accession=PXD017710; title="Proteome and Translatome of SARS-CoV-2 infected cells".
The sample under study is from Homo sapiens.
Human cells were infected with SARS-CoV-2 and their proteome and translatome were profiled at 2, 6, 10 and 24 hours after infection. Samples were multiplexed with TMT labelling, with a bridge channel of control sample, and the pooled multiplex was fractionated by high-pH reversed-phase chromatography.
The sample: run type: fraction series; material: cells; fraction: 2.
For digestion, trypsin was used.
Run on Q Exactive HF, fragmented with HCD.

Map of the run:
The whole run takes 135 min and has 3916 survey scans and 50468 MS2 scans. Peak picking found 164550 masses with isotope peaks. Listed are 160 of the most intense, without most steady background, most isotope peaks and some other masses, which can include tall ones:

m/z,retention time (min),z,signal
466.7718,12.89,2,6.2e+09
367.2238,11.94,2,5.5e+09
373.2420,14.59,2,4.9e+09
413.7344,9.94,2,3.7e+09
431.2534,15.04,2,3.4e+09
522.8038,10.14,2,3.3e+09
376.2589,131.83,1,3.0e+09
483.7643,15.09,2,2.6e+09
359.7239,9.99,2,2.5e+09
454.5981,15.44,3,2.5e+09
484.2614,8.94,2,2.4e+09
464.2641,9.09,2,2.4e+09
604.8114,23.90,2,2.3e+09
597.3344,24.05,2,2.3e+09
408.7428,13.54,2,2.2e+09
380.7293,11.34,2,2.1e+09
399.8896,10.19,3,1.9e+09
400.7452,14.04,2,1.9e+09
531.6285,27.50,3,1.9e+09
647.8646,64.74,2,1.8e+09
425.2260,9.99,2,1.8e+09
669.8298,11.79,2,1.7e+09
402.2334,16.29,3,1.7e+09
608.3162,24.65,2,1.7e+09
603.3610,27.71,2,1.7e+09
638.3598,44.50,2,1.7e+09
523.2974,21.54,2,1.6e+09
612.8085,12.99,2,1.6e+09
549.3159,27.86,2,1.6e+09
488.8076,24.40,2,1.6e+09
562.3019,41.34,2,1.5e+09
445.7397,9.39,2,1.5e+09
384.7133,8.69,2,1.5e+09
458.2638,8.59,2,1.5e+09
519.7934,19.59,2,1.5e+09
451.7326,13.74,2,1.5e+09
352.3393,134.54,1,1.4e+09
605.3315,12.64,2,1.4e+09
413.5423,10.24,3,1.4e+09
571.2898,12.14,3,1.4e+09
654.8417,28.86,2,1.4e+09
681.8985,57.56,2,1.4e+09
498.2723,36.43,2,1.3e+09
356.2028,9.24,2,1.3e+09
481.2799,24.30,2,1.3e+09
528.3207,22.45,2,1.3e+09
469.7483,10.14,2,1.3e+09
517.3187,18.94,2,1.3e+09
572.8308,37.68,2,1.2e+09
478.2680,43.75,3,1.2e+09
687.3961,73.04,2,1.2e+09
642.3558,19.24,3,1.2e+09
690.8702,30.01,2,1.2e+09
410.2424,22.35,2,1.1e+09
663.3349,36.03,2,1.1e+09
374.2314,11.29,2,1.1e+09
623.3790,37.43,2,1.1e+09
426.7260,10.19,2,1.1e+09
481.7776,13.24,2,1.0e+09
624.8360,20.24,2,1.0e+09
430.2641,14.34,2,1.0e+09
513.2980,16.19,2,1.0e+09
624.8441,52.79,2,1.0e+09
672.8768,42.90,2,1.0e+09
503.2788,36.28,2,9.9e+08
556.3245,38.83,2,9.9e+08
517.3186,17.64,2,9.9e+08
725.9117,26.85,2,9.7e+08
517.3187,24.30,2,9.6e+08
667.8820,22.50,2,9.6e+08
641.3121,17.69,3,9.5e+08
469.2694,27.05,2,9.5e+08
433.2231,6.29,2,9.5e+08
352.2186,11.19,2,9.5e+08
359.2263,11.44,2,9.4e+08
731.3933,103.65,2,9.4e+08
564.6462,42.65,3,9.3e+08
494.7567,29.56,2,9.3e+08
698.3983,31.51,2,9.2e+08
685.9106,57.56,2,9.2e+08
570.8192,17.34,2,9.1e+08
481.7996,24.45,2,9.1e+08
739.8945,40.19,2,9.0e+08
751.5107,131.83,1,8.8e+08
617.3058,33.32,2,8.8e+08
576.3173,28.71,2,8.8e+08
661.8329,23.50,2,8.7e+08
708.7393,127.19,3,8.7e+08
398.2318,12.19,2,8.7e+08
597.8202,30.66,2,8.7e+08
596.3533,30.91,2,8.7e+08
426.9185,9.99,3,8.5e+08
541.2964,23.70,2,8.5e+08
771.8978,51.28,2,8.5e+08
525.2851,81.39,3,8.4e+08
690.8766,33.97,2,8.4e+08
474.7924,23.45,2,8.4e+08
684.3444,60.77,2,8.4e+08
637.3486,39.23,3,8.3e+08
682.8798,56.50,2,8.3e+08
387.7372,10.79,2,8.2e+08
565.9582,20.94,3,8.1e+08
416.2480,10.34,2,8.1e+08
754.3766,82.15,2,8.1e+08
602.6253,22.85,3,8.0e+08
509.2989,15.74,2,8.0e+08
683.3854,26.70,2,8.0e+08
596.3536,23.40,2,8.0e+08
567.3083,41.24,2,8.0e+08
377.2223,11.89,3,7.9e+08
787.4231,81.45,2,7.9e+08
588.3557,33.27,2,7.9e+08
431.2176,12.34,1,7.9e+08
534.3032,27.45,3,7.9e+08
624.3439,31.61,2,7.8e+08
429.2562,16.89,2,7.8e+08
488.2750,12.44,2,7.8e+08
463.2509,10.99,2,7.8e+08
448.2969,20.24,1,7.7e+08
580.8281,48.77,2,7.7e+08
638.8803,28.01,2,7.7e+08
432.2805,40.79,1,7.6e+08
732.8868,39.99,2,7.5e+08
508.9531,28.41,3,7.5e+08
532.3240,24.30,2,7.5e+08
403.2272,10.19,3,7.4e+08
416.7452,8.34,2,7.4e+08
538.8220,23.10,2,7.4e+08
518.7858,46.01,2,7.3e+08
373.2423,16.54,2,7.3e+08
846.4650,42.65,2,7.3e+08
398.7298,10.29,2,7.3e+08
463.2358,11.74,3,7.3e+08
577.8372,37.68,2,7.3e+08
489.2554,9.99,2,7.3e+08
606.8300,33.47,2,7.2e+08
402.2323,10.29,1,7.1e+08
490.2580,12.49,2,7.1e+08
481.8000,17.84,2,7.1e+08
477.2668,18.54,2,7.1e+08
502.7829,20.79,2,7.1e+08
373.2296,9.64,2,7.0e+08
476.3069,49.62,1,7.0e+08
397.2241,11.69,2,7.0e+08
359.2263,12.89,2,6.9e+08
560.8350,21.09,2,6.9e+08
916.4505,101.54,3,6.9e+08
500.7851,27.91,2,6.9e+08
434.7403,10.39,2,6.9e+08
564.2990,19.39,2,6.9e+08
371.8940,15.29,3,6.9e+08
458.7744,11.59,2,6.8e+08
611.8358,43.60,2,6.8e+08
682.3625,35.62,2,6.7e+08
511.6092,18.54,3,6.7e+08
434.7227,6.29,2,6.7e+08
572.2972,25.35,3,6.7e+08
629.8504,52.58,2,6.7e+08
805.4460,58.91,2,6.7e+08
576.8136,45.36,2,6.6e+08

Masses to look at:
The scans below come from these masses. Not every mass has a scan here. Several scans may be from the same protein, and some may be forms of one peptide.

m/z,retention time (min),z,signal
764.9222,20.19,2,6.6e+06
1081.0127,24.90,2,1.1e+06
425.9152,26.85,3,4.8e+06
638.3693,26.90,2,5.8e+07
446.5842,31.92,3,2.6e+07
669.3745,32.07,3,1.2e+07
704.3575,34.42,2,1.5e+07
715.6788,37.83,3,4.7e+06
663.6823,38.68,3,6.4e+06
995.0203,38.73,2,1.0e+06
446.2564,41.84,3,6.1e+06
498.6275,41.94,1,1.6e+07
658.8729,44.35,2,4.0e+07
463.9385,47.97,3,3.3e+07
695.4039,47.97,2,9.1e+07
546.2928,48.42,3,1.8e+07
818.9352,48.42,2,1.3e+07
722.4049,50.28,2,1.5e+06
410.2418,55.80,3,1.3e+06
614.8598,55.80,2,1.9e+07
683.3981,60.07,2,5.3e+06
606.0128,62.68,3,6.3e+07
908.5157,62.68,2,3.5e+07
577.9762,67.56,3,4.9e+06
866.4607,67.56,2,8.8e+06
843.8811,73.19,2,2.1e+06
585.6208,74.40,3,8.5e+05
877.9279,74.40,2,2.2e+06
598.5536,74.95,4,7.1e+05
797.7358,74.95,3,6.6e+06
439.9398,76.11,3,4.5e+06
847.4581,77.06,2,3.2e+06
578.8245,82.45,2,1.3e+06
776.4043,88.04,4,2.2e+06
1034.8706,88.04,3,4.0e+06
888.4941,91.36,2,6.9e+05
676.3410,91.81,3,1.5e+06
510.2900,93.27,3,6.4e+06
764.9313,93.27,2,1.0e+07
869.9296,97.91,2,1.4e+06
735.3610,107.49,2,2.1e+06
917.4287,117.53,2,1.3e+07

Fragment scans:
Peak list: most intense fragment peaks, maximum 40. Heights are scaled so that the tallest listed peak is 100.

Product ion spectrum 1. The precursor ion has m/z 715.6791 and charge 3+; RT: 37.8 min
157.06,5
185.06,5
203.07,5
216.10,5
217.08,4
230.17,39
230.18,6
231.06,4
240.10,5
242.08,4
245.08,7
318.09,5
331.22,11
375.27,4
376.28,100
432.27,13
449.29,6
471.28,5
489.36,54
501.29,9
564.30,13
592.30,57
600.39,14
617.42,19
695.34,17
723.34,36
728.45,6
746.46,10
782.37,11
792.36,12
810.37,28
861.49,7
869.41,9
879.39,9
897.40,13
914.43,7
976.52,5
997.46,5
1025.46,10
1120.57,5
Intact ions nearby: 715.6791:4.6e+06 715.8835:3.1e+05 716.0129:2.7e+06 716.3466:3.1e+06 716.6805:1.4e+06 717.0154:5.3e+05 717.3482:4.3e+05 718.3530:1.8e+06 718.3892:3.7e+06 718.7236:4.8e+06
Putative peptide: [+229.1629]-TTC[+57.0215]MSSQGSDDEQIK[+229.1629] [99%]
Fragment ions: 376.28 -> y1; 592.30 -> b3; 489.36 -> y2; 230.17 -> whole tag; 723.34 -> b4; 810.37 -> b5; 617.42 -> y3; 695.34 -> a4; 600.39 -> y3-NH3; 564.30 -> a3; 897.40 -> b6; 432.27 -> b2; 792.36 -> b5-H2O; 782.37 -> a5; 331.22 -> b1; 1025.46 -> b7; 746.46 -> y4; 869.41 -> a6; 879.39 -> b6-H2O; 245.08 -> internal DE; 861.49 -> y5; 728.45 -> y4-H2O; 216.10 -> internal SQ; 203.07 -> internal SD; 976.52 -> y6; 1120.57 -> y8; 318.09 -> internal SDD; 997.46 -> a7; 185.06 -> internal SD-H2O; 231.06 -> internal DD; 217.08 -> internal DE-CO

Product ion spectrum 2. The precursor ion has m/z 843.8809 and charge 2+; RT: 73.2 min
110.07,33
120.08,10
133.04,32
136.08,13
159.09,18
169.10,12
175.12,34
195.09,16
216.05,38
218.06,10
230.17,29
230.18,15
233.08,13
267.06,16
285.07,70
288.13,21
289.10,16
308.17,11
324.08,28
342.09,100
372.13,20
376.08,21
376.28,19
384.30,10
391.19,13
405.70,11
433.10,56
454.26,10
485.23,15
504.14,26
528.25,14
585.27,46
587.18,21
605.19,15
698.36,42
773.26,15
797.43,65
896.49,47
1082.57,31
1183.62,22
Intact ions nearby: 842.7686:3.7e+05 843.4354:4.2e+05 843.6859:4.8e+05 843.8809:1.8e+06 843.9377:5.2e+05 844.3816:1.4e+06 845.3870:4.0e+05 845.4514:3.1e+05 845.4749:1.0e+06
Putative peptide: unknown

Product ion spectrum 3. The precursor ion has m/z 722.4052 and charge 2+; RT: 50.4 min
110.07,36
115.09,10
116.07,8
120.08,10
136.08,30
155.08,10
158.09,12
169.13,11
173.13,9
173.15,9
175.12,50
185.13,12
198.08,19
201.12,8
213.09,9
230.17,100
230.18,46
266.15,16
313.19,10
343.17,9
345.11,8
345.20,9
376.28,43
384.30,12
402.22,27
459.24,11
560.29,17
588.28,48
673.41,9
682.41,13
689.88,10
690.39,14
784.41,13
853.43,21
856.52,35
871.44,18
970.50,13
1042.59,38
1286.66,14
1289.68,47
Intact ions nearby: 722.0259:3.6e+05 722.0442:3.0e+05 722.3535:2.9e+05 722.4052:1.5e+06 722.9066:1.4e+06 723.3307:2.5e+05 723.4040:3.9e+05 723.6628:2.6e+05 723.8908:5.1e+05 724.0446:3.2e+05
Putative peptide: [+229.1629]-GDGEPVSVVTVR [99%]
Fragment ions: 230.17 -> whole tag; 175.12 -> y1; 588.28 -> b4; 1042.59 -> y10; 856.52 -> y8; 402.22 -> b2; 853.43 -> b7-H2O; 871.44 -> b7; 560.29 -> a4; 784.41 -> b6; 970.50 -> b8; 158.09 -> y1-NH3; 459.24 -> b3

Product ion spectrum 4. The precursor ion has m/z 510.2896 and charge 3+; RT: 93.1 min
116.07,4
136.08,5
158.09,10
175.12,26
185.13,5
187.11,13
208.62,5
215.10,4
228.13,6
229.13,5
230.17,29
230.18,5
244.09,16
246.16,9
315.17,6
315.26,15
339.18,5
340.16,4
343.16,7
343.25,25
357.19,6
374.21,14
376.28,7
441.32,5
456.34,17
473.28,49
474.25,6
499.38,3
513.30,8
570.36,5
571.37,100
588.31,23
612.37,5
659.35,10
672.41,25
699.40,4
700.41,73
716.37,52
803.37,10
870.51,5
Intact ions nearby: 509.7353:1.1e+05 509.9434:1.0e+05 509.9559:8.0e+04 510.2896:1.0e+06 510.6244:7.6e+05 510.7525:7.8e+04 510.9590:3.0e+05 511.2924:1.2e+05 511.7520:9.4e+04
Putative peptide: [+229.1629]-ILDEIGADVQAR [99%]
Fragment ions: 571.37 -> b3; 700.41 -> b4; 716.37 -> y7; 473.28 -> y4; 230.17 -> whole tag; 175.12 -> y1; 343.25 -> b1; 672.41 -> a4; 588.31 -> y5; 456.34 -> b2; 244.09 -> internal GAD; 315.26 -> a1; 374.21 -> y3; 187.11 -> internal DV-CO; 158.09 -> y1-NH3; 659.35 -> y6; 246.16 -> y2; 343.16 -> internal DVQ; 357.19 -> y3-NH3; 228.13 -> internal VQ; 229.13 -> y2-NH3; 870.51 -> b6; 215.10 -> internal DV

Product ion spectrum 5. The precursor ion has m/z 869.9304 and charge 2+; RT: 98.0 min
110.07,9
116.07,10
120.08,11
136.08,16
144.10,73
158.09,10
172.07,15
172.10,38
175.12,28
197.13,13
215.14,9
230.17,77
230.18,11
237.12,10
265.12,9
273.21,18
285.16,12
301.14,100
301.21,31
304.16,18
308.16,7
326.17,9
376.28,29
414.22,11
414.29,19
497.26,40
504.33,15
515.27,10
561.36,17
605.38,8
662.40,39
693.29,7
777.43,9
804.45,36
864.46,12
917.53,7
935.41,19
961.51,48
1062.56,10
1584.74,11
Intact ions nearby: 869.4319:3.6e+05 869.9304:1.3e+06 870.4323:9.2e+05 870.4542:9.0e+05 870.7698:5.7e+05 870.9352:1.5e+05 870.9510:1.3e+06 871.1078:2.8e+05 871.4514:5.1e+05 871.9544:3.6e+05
Putative peptide: [+229.1629]-ALFAGDIEEMEER [99%]
Fragment ions: 230.17 -> whole tag; 804.45 -> b6; 301.21 -> b1; 175.12 -> y1; 935.41 -> y7; 414.29 -> b2; 273.21 -> a1; 304.16 -> y2; 561.36 -> b3; 120.08 -> imm F; 158.09 -> y1-NH3; 917.53 -> b7; 693.29 -> y5

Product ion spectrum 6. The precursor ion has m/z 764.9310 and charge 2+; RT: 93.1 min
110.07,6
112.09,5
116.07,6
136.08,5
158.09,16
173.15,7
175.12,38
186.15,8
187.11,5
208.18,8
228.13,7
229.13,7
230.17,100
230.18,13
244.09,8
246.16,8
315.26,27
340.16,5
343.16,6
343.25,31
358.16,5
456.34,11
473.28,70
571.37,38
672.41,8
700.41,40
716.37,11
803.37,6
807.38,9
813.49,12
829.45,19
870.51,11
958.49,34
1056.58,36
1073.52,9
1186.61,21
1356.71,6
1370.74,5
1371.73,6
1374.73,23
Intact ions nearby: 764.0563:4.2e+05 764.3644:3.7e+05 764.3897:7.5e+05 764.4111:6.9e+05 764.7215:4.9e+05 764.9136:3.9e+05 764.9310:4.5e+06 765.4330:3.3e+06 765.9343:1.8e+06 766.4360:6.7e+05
Same neutral mass as scan 4, in a different charge state and at about the same time. The peaks in common include that scan's b2, b3, b4, b6, y1, y2, y4 and y7.
Putative peptide: [+229.1629]-ILDEIGADVQAR [99%]
Fragment ions: 230.17 -> whole tag; 473.28 -> y4; 700.41 -> b4; 571.37 -> b3; 175.12 -> y1; 1056.58 -> b8; 958.49 -> y9; 343.25 -> b1; 315.26 -> a1; 1186.61 -> y11; 829.45 -> y8; 158.09 -> y1-NH3; 813.49 -> b5; 870.51 -> b6; 716.37 -> y7; 456.34 -> b2; 1073.52 -> y10; 672.41 -> a4; 246.16 -> y2; 244.09 -> internal GAD; 229.13 -> y2-NH3; 228.13 -> internal VQ; 343.16 -> internal DVQ; 112.09 -> imm R-NH3; 358.16 -> internal LDE

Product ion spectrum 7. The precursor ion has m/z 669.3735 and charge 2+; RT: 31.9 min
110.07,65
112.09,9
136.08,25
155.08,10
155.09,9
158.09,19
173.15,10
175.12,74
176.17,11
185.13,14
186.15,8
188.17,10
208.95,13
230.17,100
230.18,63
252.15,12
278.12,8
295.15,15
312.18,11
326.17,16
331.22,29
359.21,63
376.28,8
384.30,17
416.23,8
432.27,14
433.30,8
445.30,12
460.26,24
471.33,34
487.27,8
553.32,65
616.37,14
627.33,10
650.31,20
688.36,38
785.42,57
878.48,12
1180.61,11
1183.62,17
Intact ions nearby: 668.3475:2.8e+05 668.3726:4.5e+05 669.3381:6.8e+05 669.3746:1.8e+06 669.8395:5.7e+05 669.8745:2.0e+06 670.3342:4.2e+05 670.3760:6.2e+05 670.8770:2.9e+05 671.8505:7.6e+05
Putative peptide: [+229.1629]-ETPLDLQHR [99%]
Fragment ions: 230.17 -> whole tag; 175.12 -> y1; 553.32 -> y4; 110.07 -> imm H; 359.21 -> b1; 785.42 -> b5; 331.22 -> a1; 460.26 -> b2; 158.09 -> y1-NH3; 326.17 -> internal PLD; 295.15 -> y2-NH3; 432.27 -> a2; 878.48 -> y7; 312.18 -> y2; 112.09 -> imm R-NH3

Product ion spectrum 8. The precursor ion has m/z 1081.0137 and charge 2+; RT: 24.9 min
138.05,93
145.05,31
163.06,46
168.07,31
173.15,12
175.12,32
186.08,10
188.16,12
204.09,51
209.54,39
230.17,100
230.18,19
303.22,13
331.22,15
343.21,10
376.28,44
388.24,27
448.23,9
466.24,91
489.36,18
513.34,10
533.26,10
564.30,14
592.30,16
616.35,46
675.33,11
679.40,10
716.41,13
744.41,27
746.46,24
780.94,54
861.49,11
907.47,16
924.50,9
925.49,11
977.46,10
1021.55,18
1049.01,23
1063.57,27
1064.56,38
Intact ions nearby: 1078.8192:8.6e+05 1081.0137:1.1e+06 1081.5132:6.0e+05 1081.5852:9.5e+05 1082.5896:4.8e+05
Compared with scan 1, this peptide measures about 16.00 Da heavier. Shared peaks include that scan's b1, b3, y1, y2, y4 and y5.
Putative peptide: [+229.1629]-TTC[+57.0215]M[+15.9949]SSQGSDDEQIK[+229.1629] [90%]
Fragment ions: 230.17 -> whole tag; 376.28 -> y1; 746.46 -> y4; 1049.01 -> prec-CH4SO^2+; 489.36 -> y2; 592.30 -> b3; 331.22 -> b1; 564.30 -> a3; 303.22 -> a1; 861.49 -> y5; 675.33 -> b4-CH4SO; 977.46 -> b7-CH4SO

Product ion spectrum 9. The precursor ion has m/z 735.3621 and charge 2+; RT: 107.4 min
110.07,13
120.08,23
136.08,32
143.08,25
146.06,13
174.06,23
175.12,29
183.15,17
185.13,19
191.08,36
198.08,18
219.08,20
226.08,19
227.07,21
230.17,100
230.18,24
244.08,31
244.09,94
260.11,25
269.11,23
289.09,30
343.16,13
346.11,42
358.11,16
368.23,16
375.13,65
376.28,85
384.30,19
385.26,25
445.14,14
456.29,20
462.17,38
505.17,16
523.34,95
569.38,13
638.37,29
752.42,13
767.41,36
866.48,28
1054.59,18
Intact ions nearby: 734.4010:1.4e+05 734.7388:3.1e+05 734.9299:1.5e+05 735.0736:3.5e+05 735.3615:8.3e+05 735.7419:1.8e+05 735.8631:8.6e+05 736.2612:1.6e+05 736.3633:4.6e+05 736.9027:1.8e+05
Putative peptide: NM[+15.9949]QDVVEDFK[+229.1629] [99%]
Fragment ions: 230.17 -> whole tag; 523.34 -> y2; 376.28 -> y1; 767.41 -> y4; 244.08 -> b2-H2O; 638.37 -> y3; 866.48 -> y5; 120.08 -> imm F; 505.17 -> b4; 343.16 -> internal QDV

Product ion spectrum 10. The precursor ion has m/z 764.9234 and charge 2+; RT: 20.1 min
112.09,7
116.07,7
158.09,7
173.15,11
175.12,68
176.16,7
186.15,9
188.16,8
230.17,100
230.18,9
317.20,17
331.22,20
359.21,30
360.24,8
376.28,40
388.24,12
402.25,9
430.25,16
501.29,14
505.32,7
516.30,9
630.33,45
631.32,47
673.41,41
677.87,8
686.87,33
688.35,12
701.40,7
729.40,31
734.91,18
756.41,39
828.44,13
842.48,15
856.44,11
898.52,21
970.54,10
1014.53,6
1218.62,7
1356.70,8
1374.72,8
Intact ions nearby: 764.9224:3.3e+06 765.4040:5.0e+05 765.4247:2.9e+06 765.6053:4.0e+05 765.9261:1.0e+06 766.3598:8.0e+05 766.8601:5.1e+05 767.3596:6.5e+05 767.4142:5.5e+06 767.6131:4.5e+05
Putative peptide: [+229.1629]-SAQDGPAPAEK[+229.1629] [99%]
Fragment ions: 230.17 -> whole tag; 631.32 -> b4; 673.41 -> y4; 376.28 -> y1; 756.41 -> prec-NH3^2+; 898.52 -> y7; 317.20 -> b1; 828.44 -> a7; 388.24 -> b2; 688.35 -> b5; 856.44 -> b7; 516.30 -> b3; 360.24 -> a2; 505.32 -> y2

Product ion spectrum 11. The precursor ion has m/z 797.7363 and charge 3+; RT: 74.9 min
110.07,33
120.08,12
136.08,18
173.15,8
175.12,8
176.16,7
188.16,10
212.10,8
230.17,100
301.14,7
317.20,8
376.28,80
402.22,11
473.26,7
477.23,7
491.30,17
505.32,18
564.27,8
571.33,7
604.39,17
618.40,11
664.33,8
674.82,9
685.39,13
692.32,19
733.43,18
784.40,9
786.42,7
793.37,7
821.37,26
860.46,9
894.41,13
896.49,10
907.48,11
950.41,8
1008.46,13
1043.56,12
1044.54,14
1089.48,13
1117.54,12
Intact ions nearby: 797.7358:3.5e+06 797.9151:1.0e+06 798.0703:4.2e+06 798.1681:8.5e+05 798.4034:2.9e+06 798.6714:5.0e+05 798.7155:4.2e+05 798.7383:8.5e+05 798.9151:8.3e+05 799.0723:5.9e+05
Putative peptide: [+229.1629]-SC[+57.0215]SQEERIEFYELDK[+229.1629] [99%]
Fragment ions: 230.17 -> whole tag; 376.28 -> y1; 821.37 -> b5; 692.32 -> b4; 733.43 -> y4; 136.08 -> imm Y; 491.30 -> y2; 604.39 -> y3; 894.41 -> b12^2+; 1089.48 -> b7-NH3; 1008.46 -> b14^2+; 120.08 -> imm F; 1043.56 -> y6; 896.49 -> y5; 674.82 -> b9^2+; 664.33 -> a4; 564.27 -> b3; 317.20 -> b1; 950.41 -> b6; 477.23 -> b2; 793.37 -> a5

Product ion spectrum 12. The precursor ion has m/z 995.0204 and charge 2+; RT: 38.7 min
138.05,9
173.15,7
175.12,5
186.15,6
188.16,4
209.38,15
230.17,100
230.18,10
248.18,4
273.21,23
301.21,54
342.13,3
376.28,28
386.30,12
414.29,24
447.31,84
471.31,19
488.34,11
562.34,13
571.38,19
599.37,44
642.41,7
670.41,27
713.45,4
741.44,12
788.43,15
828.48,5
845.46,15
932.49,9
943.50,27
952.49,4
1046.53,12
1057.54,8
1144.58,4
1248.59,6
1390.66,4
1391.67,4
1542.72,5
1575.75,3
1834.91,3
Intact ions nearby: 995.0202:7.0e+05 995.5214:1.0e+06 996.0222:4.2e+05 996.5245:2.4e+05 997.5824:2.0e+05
Putative peptide: [+229.1629]-ALGQAASDNSGPEDAK[+229.1629] [99%]
Fragment ions: 230.17 -> whole tag; 447.31 -> y2; 301.21 -> b1; 599.37 -> b4; 376.28 -> y1; 943.50 -> b8; 670.41 -> b5; 414.29 -> b2; 273.21 -> a1; 571.38 -> a4; 471.31 -> b3; 788.43 -> y5; 845.46 -> y6; 562.34 -> y3; 741.44 -> b6; 1046.53 -> y8; 386.30 -> a2; 932.49 -> y7; 1057.54 -> b9; 642.41 -> a5; 1248.59 -> y10; 828.48 -> b7; 1542.72 -> b14; 713.45 -> a6; 1391.67 -> y12 M+1; 1390.66 -> y12; 1144.58 -> b10; 342.13 -> internal PED; 1575.75 -> y14

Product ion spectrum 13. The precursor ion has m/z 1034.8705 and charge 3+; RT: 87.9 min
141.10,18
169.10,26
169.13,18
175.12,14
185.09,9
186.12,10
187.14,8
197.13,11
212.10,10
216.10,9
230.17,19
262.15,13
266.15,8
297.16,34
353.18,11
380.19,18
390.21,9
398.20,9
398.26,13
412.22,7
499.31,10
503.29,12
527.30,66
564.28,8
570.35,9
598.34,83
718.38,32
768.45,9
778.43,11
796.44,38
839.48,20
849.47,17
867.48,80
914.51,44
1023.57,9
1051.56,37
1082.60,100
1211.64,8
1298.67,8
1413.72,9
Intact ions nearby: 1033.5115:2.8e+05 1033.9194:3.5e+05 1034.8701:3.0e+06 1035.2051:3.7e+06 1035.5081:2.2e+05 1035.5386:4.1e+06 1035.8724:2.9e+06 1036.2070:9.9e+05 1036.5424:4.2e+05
Putative peptide: [+229.1629]-PAEAPTAPSPAQTLENSEPAPVSQLQSR [99%]
Fragment ions: 1082.60 -> y10; 598.34 -> b4; 867.48 -> b7; 527.30 -> b3; 914.51 -> y8; 796.44 -> b6; 1051.56 -> b9; 297.16 -> internal PAQ; 718.38 -> y6; 169.10 -> internal AP; 839.48 -> a7; 230.17 -> whole tag; 141.10 -> internal AP-CO; 169.13 -> internal PV-CO; 849.47 -> b7-H2O; 175.12 -> y1; 262.15 -> y2; 398.26 -> b2; 503.29 -> y4; 778.43 -> b6-H2O; 353.18 -> internal APSP; 197.13 -> internal PV; 499.31 -> a3; 185.09 -> internal PS; 398.20 -> internal PAQT; 216.10 -> internal SQ; 768.45 -> a6; 570.35 -> a4; 1023.57 -> a9; 390.21 -> y3; 266.15 -> internal PAP; 1211.64 -> y11; 1298.67 -> y12; 412.22 -> internal PVSQ

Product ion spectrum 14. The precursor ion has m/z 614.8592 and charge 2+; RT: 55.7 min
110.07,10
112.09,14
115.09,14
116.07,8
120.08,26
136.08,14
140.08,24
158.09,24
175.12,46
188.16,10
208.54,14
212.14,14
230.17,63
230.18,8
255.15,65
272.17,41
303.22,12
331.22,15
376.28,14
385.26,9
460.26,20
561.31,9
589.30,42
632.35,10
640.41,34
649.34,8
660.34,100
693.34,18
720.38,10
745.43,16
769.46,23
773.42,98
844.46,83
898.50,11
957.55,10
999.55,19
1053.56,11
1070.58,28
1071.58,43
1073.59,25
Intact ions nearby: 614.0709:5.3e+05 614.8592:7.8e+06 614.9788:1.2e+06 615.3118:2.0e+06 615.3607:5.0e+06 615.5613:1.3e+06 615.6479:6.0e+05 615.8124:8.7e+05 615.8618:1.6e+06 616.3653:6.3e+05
Putative peptide: [+229.1629]-TEEALALPR [99%]
Fragment ions: 660.34 -> b4; 773.42 -> b5; 844.46 -> b6; 255.15 -> y2-NH3; 230.17 -> whole tag; 175.12 -> y1; 589.30 -> b3; 272.17 -> y2; 640.41 -> y6; 158.09 -> y1-NH3; 769.46 -> y7; 460.26 -> b2; 745.43 -> a5; 331.22 -> b1; 112.09 -> imm R-NH3; 303.22 -> a1; 898.50 -> y8; 957.55 -> b7; 632.35 -> a4; 561.31 -> a3; 385.26 -> y3

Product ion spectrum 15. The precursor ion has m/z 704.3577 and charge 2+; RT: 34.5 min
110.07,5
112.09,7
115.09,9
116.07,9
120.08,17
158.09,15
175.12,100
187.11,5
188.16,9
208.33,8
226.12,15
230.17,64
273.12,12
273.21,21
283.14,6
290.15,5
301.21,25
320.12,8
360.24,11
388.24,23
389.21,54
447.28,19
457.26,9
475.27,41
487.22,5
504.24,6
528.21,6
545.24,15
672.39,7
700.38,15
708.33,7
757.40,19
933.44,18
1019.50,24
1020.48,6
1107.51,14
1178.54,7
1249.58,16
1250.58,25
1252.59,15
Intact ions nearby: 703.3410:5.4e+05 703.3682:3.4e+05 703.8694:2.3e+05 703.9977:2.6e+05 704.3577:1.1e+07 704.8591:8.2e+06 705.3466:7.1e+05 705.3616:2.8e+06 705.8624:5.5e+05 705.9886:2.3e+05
Putative peptide: [+229.1629]-ASSPQGFDVDR [99%]
Fragment ions: 175.12 -> y1; 230.17 -> whole tag; 389.21 -> y3; 475.27 -> b3; 301.21 -> b1; 1019.50 -> b8; 388.24 -> b2; 273.21 -> a1; 447.28 -> a3; 757.40 -> b6; 933.44 -> y8; 120.08 -> imm F; 158.09 -> y1-NH3; 226.12 -> internal PQ; 545.24 -> internal PQGFD; 700.38 -> b5; 1107.51 -> y10; 273.12 -> y2-NH3; 360.24 -> a2; 457.26 -> b3-H2O; 320.12 -> internal GFD; 672.39 -> a5; 112.09 -> imm R-NH3; 708.33 -> y6; 1020.48 -> y9; 504.24 -> y4; 283.14 -> internal PQG; 290.15 -> y2; 487.22 -> y4-NH3

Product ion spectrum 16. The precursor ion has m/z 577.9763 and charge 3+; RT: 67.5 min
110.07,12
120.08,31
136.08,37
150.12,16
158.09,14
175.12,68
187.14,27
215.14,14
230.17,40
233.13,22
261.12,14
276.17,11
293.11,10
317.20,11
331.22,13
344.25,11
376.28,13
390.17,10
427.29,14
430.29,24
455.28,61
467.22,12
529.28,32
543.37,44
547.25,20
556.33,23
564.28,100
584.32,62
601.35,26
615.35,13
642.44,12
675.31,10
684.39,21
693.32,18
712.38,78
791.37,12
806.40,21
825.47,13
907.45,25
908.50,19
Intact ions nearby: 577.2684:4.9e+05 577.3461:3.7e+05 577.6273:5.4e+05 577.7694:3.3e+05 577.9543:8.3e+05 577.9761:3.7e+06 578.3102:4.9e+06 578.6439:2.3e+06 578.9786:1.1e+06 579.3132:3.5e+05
Putative peptide: [+229.1629]-PQEQLTLEPYER [99%]
Fragment ions: 564.28 -> y4; 712.38 -> b4; 175.12 -> y1; 584.32 -> b3; 455.28 -> b2; 230.17 -> whole tag; 136.08 -> imm Y; 187.14 -> internal LT-CO; 907.45 -> y7; 556.33 -> a3; 233.13 -> internal PY-CO; 684.39 -> a4; 806.40 -> y6; 547.25 -> y4-NH3; 908.50 -> b6-H2O; 693.32 -> y5; 158.09 -> y1-NH3; 215.14 -> internal LT; 427.29 -> a2; 261.12 -> internal PY; 825.47 -> b5; 467.22 -> y3; 390.17 -> internal EPY; 293.11 -> internal YE; 675.31 -> y5-H2O

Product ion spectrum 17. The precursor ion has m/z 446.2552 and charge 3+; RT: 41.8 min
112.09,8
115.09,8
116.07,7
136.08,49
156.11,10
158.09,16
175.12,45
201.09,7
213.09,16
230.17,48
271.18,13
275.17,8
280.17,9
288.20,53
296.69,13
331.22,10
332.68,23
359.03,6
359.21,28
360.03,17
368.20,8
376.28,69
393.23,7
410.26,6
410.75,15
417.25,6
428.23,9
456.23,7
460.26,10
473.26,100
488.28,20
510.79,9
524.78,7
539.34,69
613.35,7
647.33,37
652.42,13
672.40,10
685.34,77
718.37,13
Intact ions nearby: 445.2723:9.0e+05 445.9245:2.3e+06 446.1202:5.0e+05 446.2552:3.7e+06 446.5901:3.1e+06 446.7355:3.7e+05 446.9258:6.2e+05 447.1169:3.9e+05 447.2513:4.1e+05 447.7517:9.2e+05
Putative peptide: [+229.1629]-ENPDIYK[+229.1629] [99%]
Fragment ions: 473.26 -> b2; 685.34 -> b4; 539.34 -> y2; 376.28 -> y1; 136.08 -> imm Y; 230.17 -> whole tag; 359.21 -> b1; 213.09 -> internal PD; 652.42 -> y3; 331.22 -> a1; 456.23 -> b2-NH3

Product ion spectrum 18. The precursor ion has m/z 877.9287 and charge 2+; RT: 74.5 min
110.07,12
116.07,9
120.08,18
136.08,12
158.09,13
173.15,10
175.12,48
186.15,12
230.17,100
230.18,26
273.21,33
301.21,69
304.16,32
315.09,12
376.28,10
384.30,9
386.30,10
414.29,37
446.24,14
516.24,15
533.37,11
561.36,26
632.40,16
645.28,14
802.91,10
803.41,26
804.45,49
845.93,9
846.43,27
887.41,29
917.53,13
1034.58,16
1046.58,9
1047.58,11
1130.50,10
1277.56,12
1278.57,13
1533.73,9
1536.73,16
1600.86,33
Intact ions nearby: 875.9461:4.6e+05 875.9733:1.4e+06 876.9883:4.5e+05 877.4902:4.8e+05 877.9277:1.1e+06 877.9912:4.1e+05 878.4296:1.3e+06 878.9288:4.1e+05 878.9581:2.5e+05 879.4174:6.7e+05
Relative to scan 5, this peptide measures about 16.00 Da heavier. The peaks in common include that scan's b1, b2, b3, b6, b7, y1 and y2.
Putative peptide: [+229.1629]-ALFAGDIEEM[+15.9949]EER [99%]
Fragment ions: 230.17 -> whole tag; 301.21 -> b1; 804.45 -> b6; 175.12 -> y1; 414.29 -> b2; 273.21 -> a1; 304.16 -> y2; 887.41 -> y7-CH4SO; 561.36 -> b3; 120.08 -> imm F; 632.40 -> b4; 516.24 -> y4-CH4SO; 645.28 -> y5-CH4SO; 158.09 -> y1-NH3; 1278.57 -> y11-CH4SO M+1; 917.53 -> b7; 1277.56 -> y11-CH4SO; 533.37 -> a3; 1047.58 -> b8 M+1; 386.30 -> a2; 1130.50 -> y10-CH4SO; 845.93 -> prec-CH4SO^2+; 1046.58 -> b8

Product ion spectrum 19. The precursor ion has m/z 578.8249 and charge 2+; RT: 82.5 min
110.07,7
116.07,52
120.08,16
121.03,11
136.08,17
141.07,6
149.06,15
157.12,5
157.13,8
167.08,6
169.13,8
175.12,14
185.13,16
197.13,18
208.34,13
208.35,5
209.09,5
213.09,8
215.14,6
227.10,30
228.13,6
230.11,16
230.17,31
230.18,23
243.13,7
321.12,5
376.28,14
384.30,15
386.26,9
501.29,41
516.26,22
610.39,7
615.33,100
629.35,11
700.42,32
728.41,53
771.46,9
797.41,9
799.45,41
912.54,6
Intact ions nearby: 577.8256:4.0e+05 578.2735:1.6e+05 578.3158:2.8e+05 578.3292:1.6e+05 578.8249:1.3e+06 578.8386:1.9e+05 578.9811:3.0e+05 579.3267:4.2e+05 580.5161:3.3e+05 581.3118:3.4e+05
Putative peptide: [+229.1629]-GVDNLALEP [99%]
Fragment ions: 615.33 -> b4; 728.41 -> b5; 116.07 -> y1; 501.29 -> b3; 799.45 -> b6; 700.42 -> a5; 230.17 -> whole tag; 227.10 -> y2-H2O; 185.13 -> internal LA; 771.46 -> a6; 386.26 -> b2; 157.13 -> internal LA-CO; 243.13 -> internal LE; 228.13 -> internal NL; 912.54 -> b7; 215.14 -> internal LE-CO

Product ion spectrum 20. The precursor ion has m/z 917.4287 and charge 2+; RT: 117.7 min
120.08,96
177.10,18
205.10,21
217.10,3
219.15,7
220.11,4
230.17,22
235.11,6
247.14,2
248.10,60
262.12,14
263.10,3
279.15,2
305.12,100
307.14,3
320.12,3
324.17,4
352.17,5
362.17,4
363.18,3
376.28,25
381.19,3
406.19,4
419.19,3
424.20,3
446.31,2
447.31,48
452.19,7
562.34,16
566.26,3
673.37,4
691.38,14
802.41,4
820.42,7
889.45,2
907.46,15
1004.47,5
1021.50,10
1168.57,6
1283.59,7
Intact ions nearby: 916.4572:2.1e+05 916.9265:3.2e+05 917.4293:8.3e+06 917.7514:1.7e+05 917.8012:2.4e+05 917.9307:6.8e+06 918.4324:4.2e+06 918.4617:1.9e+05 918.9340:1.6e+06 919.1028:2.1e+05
Putative peptide: none found

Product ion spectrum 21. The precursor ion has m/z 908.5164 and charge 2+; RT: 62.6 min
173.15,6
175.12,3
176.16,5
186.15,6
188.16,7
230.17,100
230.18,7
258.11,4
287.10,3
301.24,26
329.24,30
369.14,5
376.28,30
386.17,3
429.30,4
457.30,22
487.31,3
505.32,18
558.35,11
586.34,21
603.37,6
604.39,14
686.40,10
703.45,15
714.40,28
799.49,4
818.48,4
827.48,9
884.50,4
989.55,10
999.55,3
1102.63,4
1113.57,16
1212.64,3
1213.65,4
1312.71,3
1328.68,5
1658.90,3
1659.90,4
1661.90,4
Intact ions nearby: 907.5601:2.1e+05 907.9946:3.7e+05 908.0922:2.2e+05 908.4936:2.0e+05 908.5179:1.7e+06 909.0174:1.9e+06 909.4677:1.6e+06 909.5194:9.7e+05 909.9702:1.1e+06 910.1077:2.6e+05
Putative peptide: [+229.1629]-VQEQLGNDVVEK[+229.1629] [99%]
Fragment ions: 230.17 -> whole tag; 329.24 -> b1; 376.28 -> y1; 714.40 -> b4; 301.24 -> a1; 457.30 -> b2; 586.34 -> b3; 505.32 -> y2; 1113.57 -> b8; 703.45 -> y4; 604.39 -> y3; 558.35 -> a3; 989.55 -> y7; 686.40 -> a4; 827.48 -> b5; 818.48 -> y5; 1102.63 -> y8; 429.30 -> a2; 884.50 -> b6; 799.49 -> a5; 258.11 -> internal QE; 386.17 -> internal QEQ; 487.31 -> y2-H2O; 287.10 -> internal GND; 1212.64 -> b9

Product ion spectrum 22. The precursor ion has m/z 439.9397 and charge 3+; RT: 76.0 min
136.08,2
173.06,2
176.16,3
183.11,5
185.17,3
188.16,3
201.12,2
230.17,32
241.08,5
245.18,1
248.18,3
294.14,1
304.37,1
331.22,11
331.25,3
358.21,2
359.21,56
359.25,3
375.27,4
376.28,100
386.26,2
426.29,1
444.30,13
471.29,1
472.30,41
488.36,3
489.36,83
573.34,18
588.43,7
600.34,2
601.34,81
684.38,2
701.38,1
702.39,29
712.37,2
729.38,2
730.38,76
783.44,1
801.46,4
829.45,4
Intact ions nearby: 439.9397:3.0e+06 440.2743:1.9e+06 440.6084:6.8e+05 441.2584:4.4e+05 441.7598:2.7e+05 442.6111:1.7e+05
Putative peptide: [+229.1629]-ELEEVLK[+229.1629] [70%]; or [+229.1629]-ELEEVIK[+229.1629] [25%]
Mass alone cannot separate the I and L versions.
Fragment ions for the leading candidate: 376.28 -> y1; 489.36 -> y2; 601.34 -> b3; 730.38 -> b4; 359.21 -> b1; 472.30 -> b2; 230.17 -> whole tag; 702.39 -> a4; 573.34 -> a3; 444.30 -> a2; 331.22 -> a1; 588.43 -> y3; 829.45 -> b5; 801.46 -> a5; 359.25 -> y1-NH3; 712.37 -> b4-H2O; 471.29 -> y6-H2O^2+; 245.18 -> y2^2+

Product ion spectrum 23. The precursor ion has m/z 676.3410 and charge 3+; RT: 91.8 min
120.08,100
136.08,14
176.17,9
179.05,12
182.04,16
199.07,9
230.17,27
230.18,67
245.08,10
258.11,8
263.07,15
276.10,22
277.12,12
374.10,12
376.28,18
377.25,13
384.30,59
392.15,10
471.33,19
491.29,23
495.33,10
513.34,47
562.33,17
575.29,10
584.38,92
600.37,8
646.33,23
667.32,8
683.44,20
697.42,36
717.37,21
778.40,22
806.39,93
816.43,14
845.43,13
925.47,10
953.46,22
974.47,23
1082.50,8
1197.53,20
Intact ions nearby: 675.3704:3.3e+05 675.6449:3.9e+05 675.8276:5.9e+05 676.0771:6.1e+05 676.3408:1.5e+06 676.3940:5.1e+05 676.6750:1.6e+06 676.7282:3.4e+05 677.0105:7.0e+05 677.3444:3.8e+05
Putative peptide: unassigned

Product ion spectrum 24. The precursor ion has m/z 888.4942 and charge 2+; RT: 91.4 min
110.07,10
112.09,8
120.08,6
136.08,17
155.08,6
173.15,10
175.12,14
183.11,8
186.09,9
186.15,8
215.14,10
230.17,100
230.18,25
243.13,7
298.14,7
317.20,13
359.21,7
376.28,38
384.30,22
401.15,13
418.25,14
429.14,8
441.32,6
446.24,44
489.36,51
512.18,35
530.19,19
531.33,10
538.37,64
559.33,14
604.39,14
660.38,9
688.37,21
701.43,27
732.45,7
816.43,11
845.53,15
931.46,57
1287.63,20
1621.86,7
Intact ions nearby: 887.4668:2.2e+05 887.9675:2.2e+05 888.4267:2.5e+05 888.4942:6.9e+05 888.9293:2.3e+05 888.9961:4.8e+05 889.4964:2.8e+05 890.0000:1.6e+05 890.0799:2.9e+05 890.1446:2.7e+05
Putative peptide: [+229.1629]-SEIEQDIQDLK[+229.1629] [99%]
Fragment ions: 230.17 -> whole tag; 931.46 -> b6; 489.36 -> y2; 446.24 -> b2; 376.28 -> y1; 688.37 -> b4; 1287.63 -> b9; 845.53 -> y5; 418.25 -> a2; 604.39 -> y3; 559.33 -> b3; 317.20 -> b1; 816.43 -> b5; 531.33 -> a3; 215.14 -> internal EI-CO; 660.38 -> a4; 243.13 -> internal EI; 732.45 -> y4

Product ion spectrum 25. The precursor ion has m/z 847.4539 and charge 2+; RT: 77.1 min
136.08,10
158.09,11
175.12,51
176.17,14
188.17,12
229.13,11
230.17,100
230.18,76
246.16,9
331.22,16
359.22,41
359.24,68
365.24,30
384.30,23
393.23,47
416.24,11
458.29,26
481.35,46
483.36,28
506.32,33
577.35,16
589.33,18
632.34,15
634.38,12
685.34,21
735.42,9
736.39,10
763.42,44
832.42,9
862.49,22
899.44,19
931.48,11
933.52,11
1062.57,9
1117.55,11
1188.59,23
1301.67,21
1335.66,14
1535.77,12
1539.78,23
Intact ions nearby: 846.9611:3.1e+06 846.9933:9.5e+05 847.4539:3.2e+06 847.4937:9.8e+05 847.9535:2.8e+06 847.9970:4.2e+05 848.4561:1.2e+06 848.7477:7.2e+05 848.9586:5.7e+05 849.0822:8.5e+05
Putative peptide: [+229.1629]-YLAGEVAESADIAR [99%]
Fragment ions: 230.17 -> whole tag; 359.24 -> y3; 175.12 -> y1; 393.23 -> b1; 763.42 -> b5; 506.32 -> b2; 365.24 -> a1; 1188.59 -> y12; 862.49 -> b6; 1301.67 -> y13; 577.35 -> b3; 632.34 -> y6; 1335.66 -> b11; 634.38 -> b4; 229.13 -> y2-NH3; 158.09 -> y1-NH3; 931.48 -> y9; 933.52 -> b7; 1117.55 -> y11; 136.08 -> imm Y; 1062.57 -> b8; 735.42 -> a5; 246.16 -> y2; 832.42 -> y8

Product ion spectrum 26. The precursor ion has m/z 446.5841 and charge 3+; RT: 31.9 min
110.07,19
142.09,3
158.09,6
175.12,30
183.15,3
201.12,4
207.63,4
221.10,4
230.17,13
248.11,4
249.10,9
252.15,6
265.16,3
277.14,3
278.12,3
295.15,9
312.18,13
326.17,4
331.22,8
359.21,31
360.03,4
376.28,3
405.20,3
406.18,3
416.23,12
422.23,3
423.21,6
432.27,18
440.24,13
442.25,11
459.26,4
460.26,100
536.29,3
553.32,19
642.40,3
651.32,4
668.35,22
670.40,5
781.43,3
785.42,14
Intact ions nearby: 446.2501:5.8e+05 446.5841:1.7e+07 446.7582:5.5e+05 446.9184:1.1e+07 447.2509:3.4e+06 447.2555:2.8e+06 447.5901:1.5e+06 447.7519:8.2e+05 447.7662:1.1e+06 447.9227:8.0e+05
The same neutral mass as scan 7, at another charge and at about the same time. Recurring here: that scan's b1, b2, b5, y1, y2 and y4.
Putative peptide: [+229.1629]-ETPLDLQHR [99%]
Fragment ions: 460.26 -> b2; 359.21 -> b1; 175.12 -> y1; 668.35 -> y5; 553.32 -> y4; 110.07 -> imm H; 432.27 -> a2; 785.42 -> b5; 230.17 -> whole tag; 440.24 -> y3; 312.18 -> y2; 442.25 -> b2-H2O; 295.15 -> y2-NH3; 331.22 -> a1; 158.09 -> y1-NH3; 423.21 -> y3-NH3; 670.40 -> b4; 651.32 -> y5-NH3; 326.17 -> internal PLD; 781.43 -> y6; 642.40 -> a4; 422.23 -> y3-H2O; 536.29 -> y4-NH3

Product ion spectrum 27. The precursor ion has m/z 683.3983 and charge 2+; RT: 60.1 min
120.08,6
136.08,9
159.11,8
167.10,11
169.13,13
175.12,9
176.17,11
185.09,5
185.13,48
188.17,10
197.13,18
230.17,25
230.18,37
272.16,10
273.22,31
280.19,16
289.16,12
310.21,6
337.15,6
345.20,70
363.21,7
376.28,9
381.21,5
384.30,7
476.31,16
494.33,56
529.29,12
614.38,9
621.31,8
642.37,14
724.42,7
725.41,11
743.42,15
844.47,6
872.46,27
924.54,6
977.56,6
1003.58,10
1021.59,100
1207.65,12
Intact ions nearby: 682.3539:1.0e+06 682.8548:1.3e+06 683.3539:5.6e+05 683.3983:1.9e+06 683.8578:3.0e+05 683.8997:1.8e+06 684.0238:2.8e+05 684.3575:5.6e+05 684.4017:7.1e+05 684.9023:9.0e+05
Putative peptide: not identified

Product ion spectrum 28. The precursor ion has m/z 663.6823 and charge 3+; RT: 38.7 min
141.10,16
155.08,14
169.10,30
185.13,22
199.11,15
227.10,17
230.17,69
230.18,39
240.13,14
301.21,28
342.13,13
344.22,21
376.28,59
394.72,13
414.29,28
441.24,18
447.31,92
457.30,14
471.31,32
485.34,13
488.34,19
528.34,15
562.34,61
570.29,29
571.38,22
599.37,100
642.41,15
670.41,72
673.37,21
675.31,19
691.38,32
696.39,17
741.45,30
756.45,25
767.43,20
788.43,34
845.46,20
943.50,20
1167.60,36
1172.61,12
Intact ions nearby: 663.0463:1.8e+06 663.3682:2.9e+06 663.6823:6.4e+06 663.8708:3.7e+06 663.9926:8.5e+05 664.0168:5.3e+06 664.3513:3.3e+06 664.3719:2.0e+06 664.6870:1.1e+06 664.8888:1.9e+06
The same neutral mass as scan 12, in a different charge state and at about the same time. The peaks in common include that scan's b5, b6, b8, y1, y2, y3, y5 and y6.
Putative peptide: [+229.1629]-ALGQAASDNSGPEDAK[+229.1629] [99%]
Fragment ions: 599.37 -> b4; 447.31 -> y2; 670.41 -> b5; 230.17 -> whole tag; 562.34 -> y3; 376.28 -> y1; 788.43 -> y5; 691.38 -> y4; 471.31 -> b3; 741.45 -> b6; 301.21 -> b1; 414.29 -> b2; 571.38 -> a4; 673.37 -> y4-H2O; 845.46 -> y6; 943.50 -> b8; 227.10 -> internal PE; 642.41 -> a5; 199.11 -> internal PE-CO; 155.08 -> internal GP; 342.13 -> internal PED; 394.72 -> y5^2+

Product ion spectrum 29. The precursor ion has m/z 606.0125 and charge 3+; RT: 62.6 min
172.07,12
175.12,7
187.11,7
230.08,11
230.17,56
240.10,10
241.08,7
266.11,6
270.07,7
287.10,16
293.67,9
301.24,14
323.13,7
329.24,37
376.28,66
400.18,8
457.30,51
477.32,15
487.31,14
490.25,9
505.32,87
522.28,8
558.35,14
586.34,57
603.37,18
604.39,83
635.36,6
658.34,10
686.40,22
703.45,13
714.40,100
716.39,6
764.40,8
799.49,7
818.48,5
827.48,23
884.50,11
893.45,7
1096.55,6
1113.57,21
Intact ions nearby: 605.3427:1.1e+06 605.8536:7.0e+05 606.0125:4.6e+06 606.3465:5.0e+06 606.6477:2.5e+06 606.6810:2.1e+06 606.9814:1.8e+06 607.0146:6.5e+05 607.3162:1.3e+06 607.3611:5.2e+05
Same neutral mass as scan 21, at another charge and at about the same time. The peaks in common include that scan's b5, b6, b8, y1, y2, y3, y4 and y5.
Putative peptide: [+229.1629]-VQEQLGNDVVEK[+229.1629] [99%]
Fragment ions: 714.40 -> b4; 505.32 -> y2; 604.39 -> y3; 376.28 -> y1; 586.34 -> b3; 230.17 -> whole tag; 457.30 -> b2; 329.24 -> b1; 827.48 -> b5; 686.40 -> a4; 1113.57 -> b8; 287.10 -> internal GND; 301.24 -> a1; 558.35 -> a3; 487.31 -> y2-H2O; 703.45 -> y4; 172.07 -> internal GN; 884.50 -> b6; 230.08 -> internal ND; 400.18 -> internal LGND; 799.49 -> a5; 1096.55 -> b8-NH3; 818.48 -> y5

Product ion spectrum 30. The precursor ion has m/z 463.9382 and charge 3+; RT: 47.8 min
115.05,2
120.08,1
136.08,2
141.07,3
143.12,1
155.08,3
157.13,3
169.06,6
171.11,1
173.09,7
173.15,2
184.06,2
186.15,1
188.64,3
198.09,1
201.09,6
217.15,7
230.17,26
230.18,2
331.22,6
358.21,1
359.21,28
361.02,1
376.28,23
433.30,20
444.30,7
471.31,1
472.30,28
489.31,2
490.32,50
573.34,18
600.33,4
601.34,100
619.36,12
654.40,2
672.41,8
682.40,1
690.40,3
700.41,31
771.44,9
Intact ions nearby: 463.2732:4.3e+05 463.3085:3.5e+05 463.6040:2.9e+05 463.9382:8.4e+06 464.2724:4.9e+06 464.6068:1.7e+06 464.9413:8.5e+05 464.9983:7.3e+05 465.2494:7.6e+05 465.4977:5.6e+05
Putative peptide: [+229.1629]-ELEVAEGGK[+229.1629] [99%]
Fragment ions: 601.34 -> b3; 490.32 -> y3; 700.41 -> b4; 472.30 -> b2; 359.21 -> b1; 230.17 -> whole tag; 376.28 -> y1; 433.30 -> y2; 573.34 -> a3; 619.36 -> y4; 771.44 -> b5; 672.41 -> a4; 173.09 -> internal AE-CO; 444.30 -> a2; 217.15 -> y2^2+; 201.09 -> internal AE; 331.22 -> a1; 690.40 -> y5; 188.64 -> y1^2+; 115.05 -> internal GG; 143.12 -> internal VA-CO; 171.11 -> internal VA; 682.40 -> b4-H2O

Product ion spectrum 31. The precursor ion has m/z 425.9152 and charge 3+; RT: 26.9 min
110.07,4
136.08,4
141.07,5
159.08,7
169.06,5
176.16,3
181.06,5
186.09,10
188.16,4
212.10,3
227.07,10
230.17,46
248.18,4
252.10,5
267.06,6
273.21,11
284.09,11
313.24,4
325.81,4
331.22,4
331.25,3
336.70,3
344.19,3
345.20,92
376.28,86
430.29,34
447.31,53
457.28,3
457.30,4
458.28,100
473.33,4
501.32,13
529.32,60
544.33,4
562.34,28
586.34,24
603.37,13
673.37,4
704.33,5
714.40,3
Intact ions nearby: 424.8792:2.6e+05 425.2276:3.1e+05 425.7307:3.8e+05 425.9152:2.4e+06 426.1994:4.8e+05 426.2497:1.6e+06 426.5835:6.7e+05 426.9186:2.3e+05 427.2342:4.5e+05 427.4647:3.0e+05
Putative peptide: [+229.1629]-DLAGQDAK[+229.1629] [99%]
Fragment ions: 458.28 -> b2; 345.20 -> b1; 376.28 -> y1; 529.32 -> b3; 447.31 -> y2; 230.17 -> whole tag; 430.29 -> a2; 562.34 -> y3; 586.34 -> b4; 501.32 -> a3; 186.09 -> internal GQ; 673.37 -> y4-NH3; 544.33 -> y3-H2O; 336.70 -> y4-H2O^2+; 714.40 -> b5

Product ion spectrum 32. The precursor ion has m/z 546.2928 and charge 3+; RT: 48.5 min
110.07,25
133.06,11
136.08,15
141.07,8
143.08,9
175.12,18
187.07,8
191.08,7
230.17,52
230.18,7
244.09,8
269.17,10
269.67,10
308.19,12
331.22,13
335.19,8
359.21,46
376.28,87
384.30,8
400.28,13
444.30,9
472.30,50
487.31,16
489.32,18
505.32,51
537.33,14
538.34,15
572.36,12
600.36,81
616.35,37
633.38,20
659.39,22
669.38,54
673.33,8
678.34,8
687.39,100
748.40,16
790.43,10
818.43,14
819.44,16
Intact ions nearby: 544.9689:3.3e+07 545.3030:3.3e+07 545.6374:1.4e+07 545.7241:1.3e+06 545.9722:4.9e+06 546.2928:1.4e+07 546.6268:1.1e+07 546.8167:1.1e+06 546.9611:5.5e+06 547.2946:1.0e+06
Putative peptide: [+229.1629]-ELQSMADQEK[+229.1629] [99%]
Fragment ions: 687.39 -> b4; 376.28 -> y1; 600.36 -> b3; 669.38 -> b4-H2O; 230.17 -> whole tag; 505.32 -> y2; 472.30 -> b2; 359.21 -> b1; 616.35 -> y3-NH3; 659.39 -> a4; 633.38 -> y3; 748.40 -> y4; 819.44 -> y5; 487.31 -> y2-H2O; 818.43 -> b5; 331.22 -> a1; 572.36 -> a3; 308.19 -> y3-H2O^2+; 790.43 -> a5; 444.30 -> a2; 187.07 -> internal AD; 244.09 -> internal DQ

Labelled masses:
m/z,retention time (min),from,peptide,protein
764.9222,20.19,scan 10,[+229.1629]-SAQDGPAPAEK[+229.1629],ELAC2
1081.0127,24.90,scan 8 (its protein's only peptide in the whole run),[+229.1629]-TTC[+57.0215]M[+15.9949]SSQGSDDEQIK[+229.1629],SEPTIN10 (rests on one peptide)
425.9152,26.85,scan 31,[+229.1629]-DLAGQDAK[+229.1629],ANXA13
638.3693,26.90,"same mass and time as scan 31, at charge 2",[+229.1629]-DLAGQDAK[+229.1629],ANXA13
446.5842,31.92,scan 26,[+229.1629]-ETPLDLQHR,ALG1
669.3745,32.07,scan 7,[+229.1629]-ETPLDLQHR,ALG1
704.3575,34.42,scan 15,[+229.1629]-ASSPQGFDVDR,ANXA13
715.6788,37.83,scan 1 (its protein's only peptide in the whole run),[+229.1629]-TTC[+57.0215]MSSQGSDDEQIK[+229.1629],SEPTIN10 (rests on one peptide)
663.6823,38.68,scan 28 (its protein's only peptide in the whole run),[+229.1629]-ALGQAASDNSGPEDAK[+229.1629],NOMO1 (or a close relative) (rests on one peptide)
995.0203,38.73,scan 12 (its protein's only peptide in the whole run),[+229.1629]-ALGQAASDNSGPEDAK[+229.1629],NOMO1 (or a close relative) (rests on one peptide)
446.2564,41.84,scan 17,[+229.1629]-ENPDIYK[+229.1629],WBP11
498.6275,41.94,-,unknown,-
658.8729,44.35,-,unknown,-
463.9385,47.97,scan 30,[+229.1629]-ELEVAEGGK[+229.1629],CDC37
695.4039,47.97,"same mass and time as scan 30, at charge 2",[+229.1629]-ELEVAEGGK[+229.1629],CDC37
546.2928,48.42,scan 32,[+229.1629]-ELQSMADQEK[+229.1629],PYCR2
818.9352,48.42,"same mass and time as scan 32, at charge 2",[+229.1629]-ELQSMADQEK[+229.1629],PYCR2
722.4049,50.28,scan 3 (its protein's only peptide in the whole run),[+229.1629]-GDGEPVSVVTVR,FHOD1 (rests on one peptide)
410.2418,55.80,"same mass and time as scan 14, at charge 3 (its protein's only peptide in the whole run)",[+229.1629]-TEEALALPR,EPHX2 (rests on one peptide)
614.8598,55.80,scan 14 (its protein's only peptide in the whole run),[+229.1629]-TEEALALPR,EPHX2 (rests on one peptide)
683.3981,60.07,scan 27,unknown,-
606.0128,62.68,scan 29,[+229.1629]-VQEQLGNDVVEK[+229.1629],PMM2
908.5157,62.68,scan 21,[+229.1629]-VQEQLGNDVVEK[+229.1629],PMM2
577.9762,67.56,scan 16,[+229.1629]-PQEQLTLEPYER,FBL (or a close relative)
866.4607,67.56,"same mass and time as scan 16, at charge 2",[+229.1629]-PQEQLTLEPYER,FBL (or a close relative)
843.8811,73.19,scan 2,unknown,-
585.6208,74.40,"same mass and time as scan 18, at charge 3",[+229.1629]-ALFAGDIEEM[+15.9949]EER,ELAC2
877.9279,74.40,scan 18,[+229.1629]-ALFAGDIEEM[+15.9949]EER,ELAC2
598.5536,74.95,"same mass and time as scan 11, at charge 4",[+229.1629]-SC[+57.0215]SQEERIEFYELDK[+229.1629],PMM2
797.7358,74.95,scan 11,[+229.1629]-SC[+57.0215]SQEERIEFYELDK[+229.1629],PMM2
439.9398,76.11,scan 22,[+229.1629]-ELEEVLK[+229.1629] (I or L uncertain),ANXA13 (or a close relative)
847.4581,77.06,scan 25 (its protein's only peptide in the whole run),[+229.1629]-YLAGEVAESADIAR,SAC3D1 (rests on one peptide)
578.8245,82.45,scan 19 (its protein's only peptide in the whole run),[+229.1629]-GVDNLALEP,SMIM22 (rests on one peptide)
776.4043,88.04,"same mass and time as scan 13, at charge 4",[+229.1629]-PAEAPTAPSPAQTLENSEPAPVSQLQSR,SEPTIN9
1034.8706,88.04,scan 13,[+229.1629]-PAEAPTAPSPAQTLENSEPAPVSQLQSR,SEPTIN9
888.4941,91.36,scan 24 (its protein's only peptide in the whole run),[+229.1629]-SEIEQDIQDLK[+229.1629],USP28 (rests on one peptide)
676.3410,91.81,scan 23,unknown,-
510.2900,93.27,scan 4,[+229.1629]-ILDEIGADVQAR,PYCR2
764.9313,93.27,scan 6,[+229.1629]-ILDEIGADVQAR,PYCR2
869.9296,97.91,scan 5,[+229.1629]-ALFAGDIEEMEER,ELAC2
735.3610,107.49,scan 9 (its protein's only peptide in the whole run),NM[+15.9949]QDVVEDFK[+229.1629],"KRT75 (or a close relative), a contaminant (rests on one peptide)"
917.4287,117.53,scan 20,unknown,-

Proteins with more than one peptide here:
- Scans 4, 6 and 32: 2 peptides of Pyrroline-5-carboxylate reductase 2 (PYCR2, Q96C36). These scans cover residues 78-89 and 267-276 of its 320 residues.
- Scans 5, 10 and 18: 2 peptides of Zinc phosphodiesterase ELAC protein 2 (ELAC2, Q9BQ52). These scans cover residues 466-476 and 769-781 of its 826 residues.
- Scans 11, 21 and 29: 2 peptides of Phosphomannomutase 2 (PMM2, O15305). These scans cover residues 52-63 and 135-149 of its 246 residues.
- Scans 15, 22 and 31: 3 peptides of Annexin A13 (ANXA13, P27216). These scans cover residues 8-18, 63-69 and 169-176 of its 316 residues. 1 of the peptides could also come from a close relative.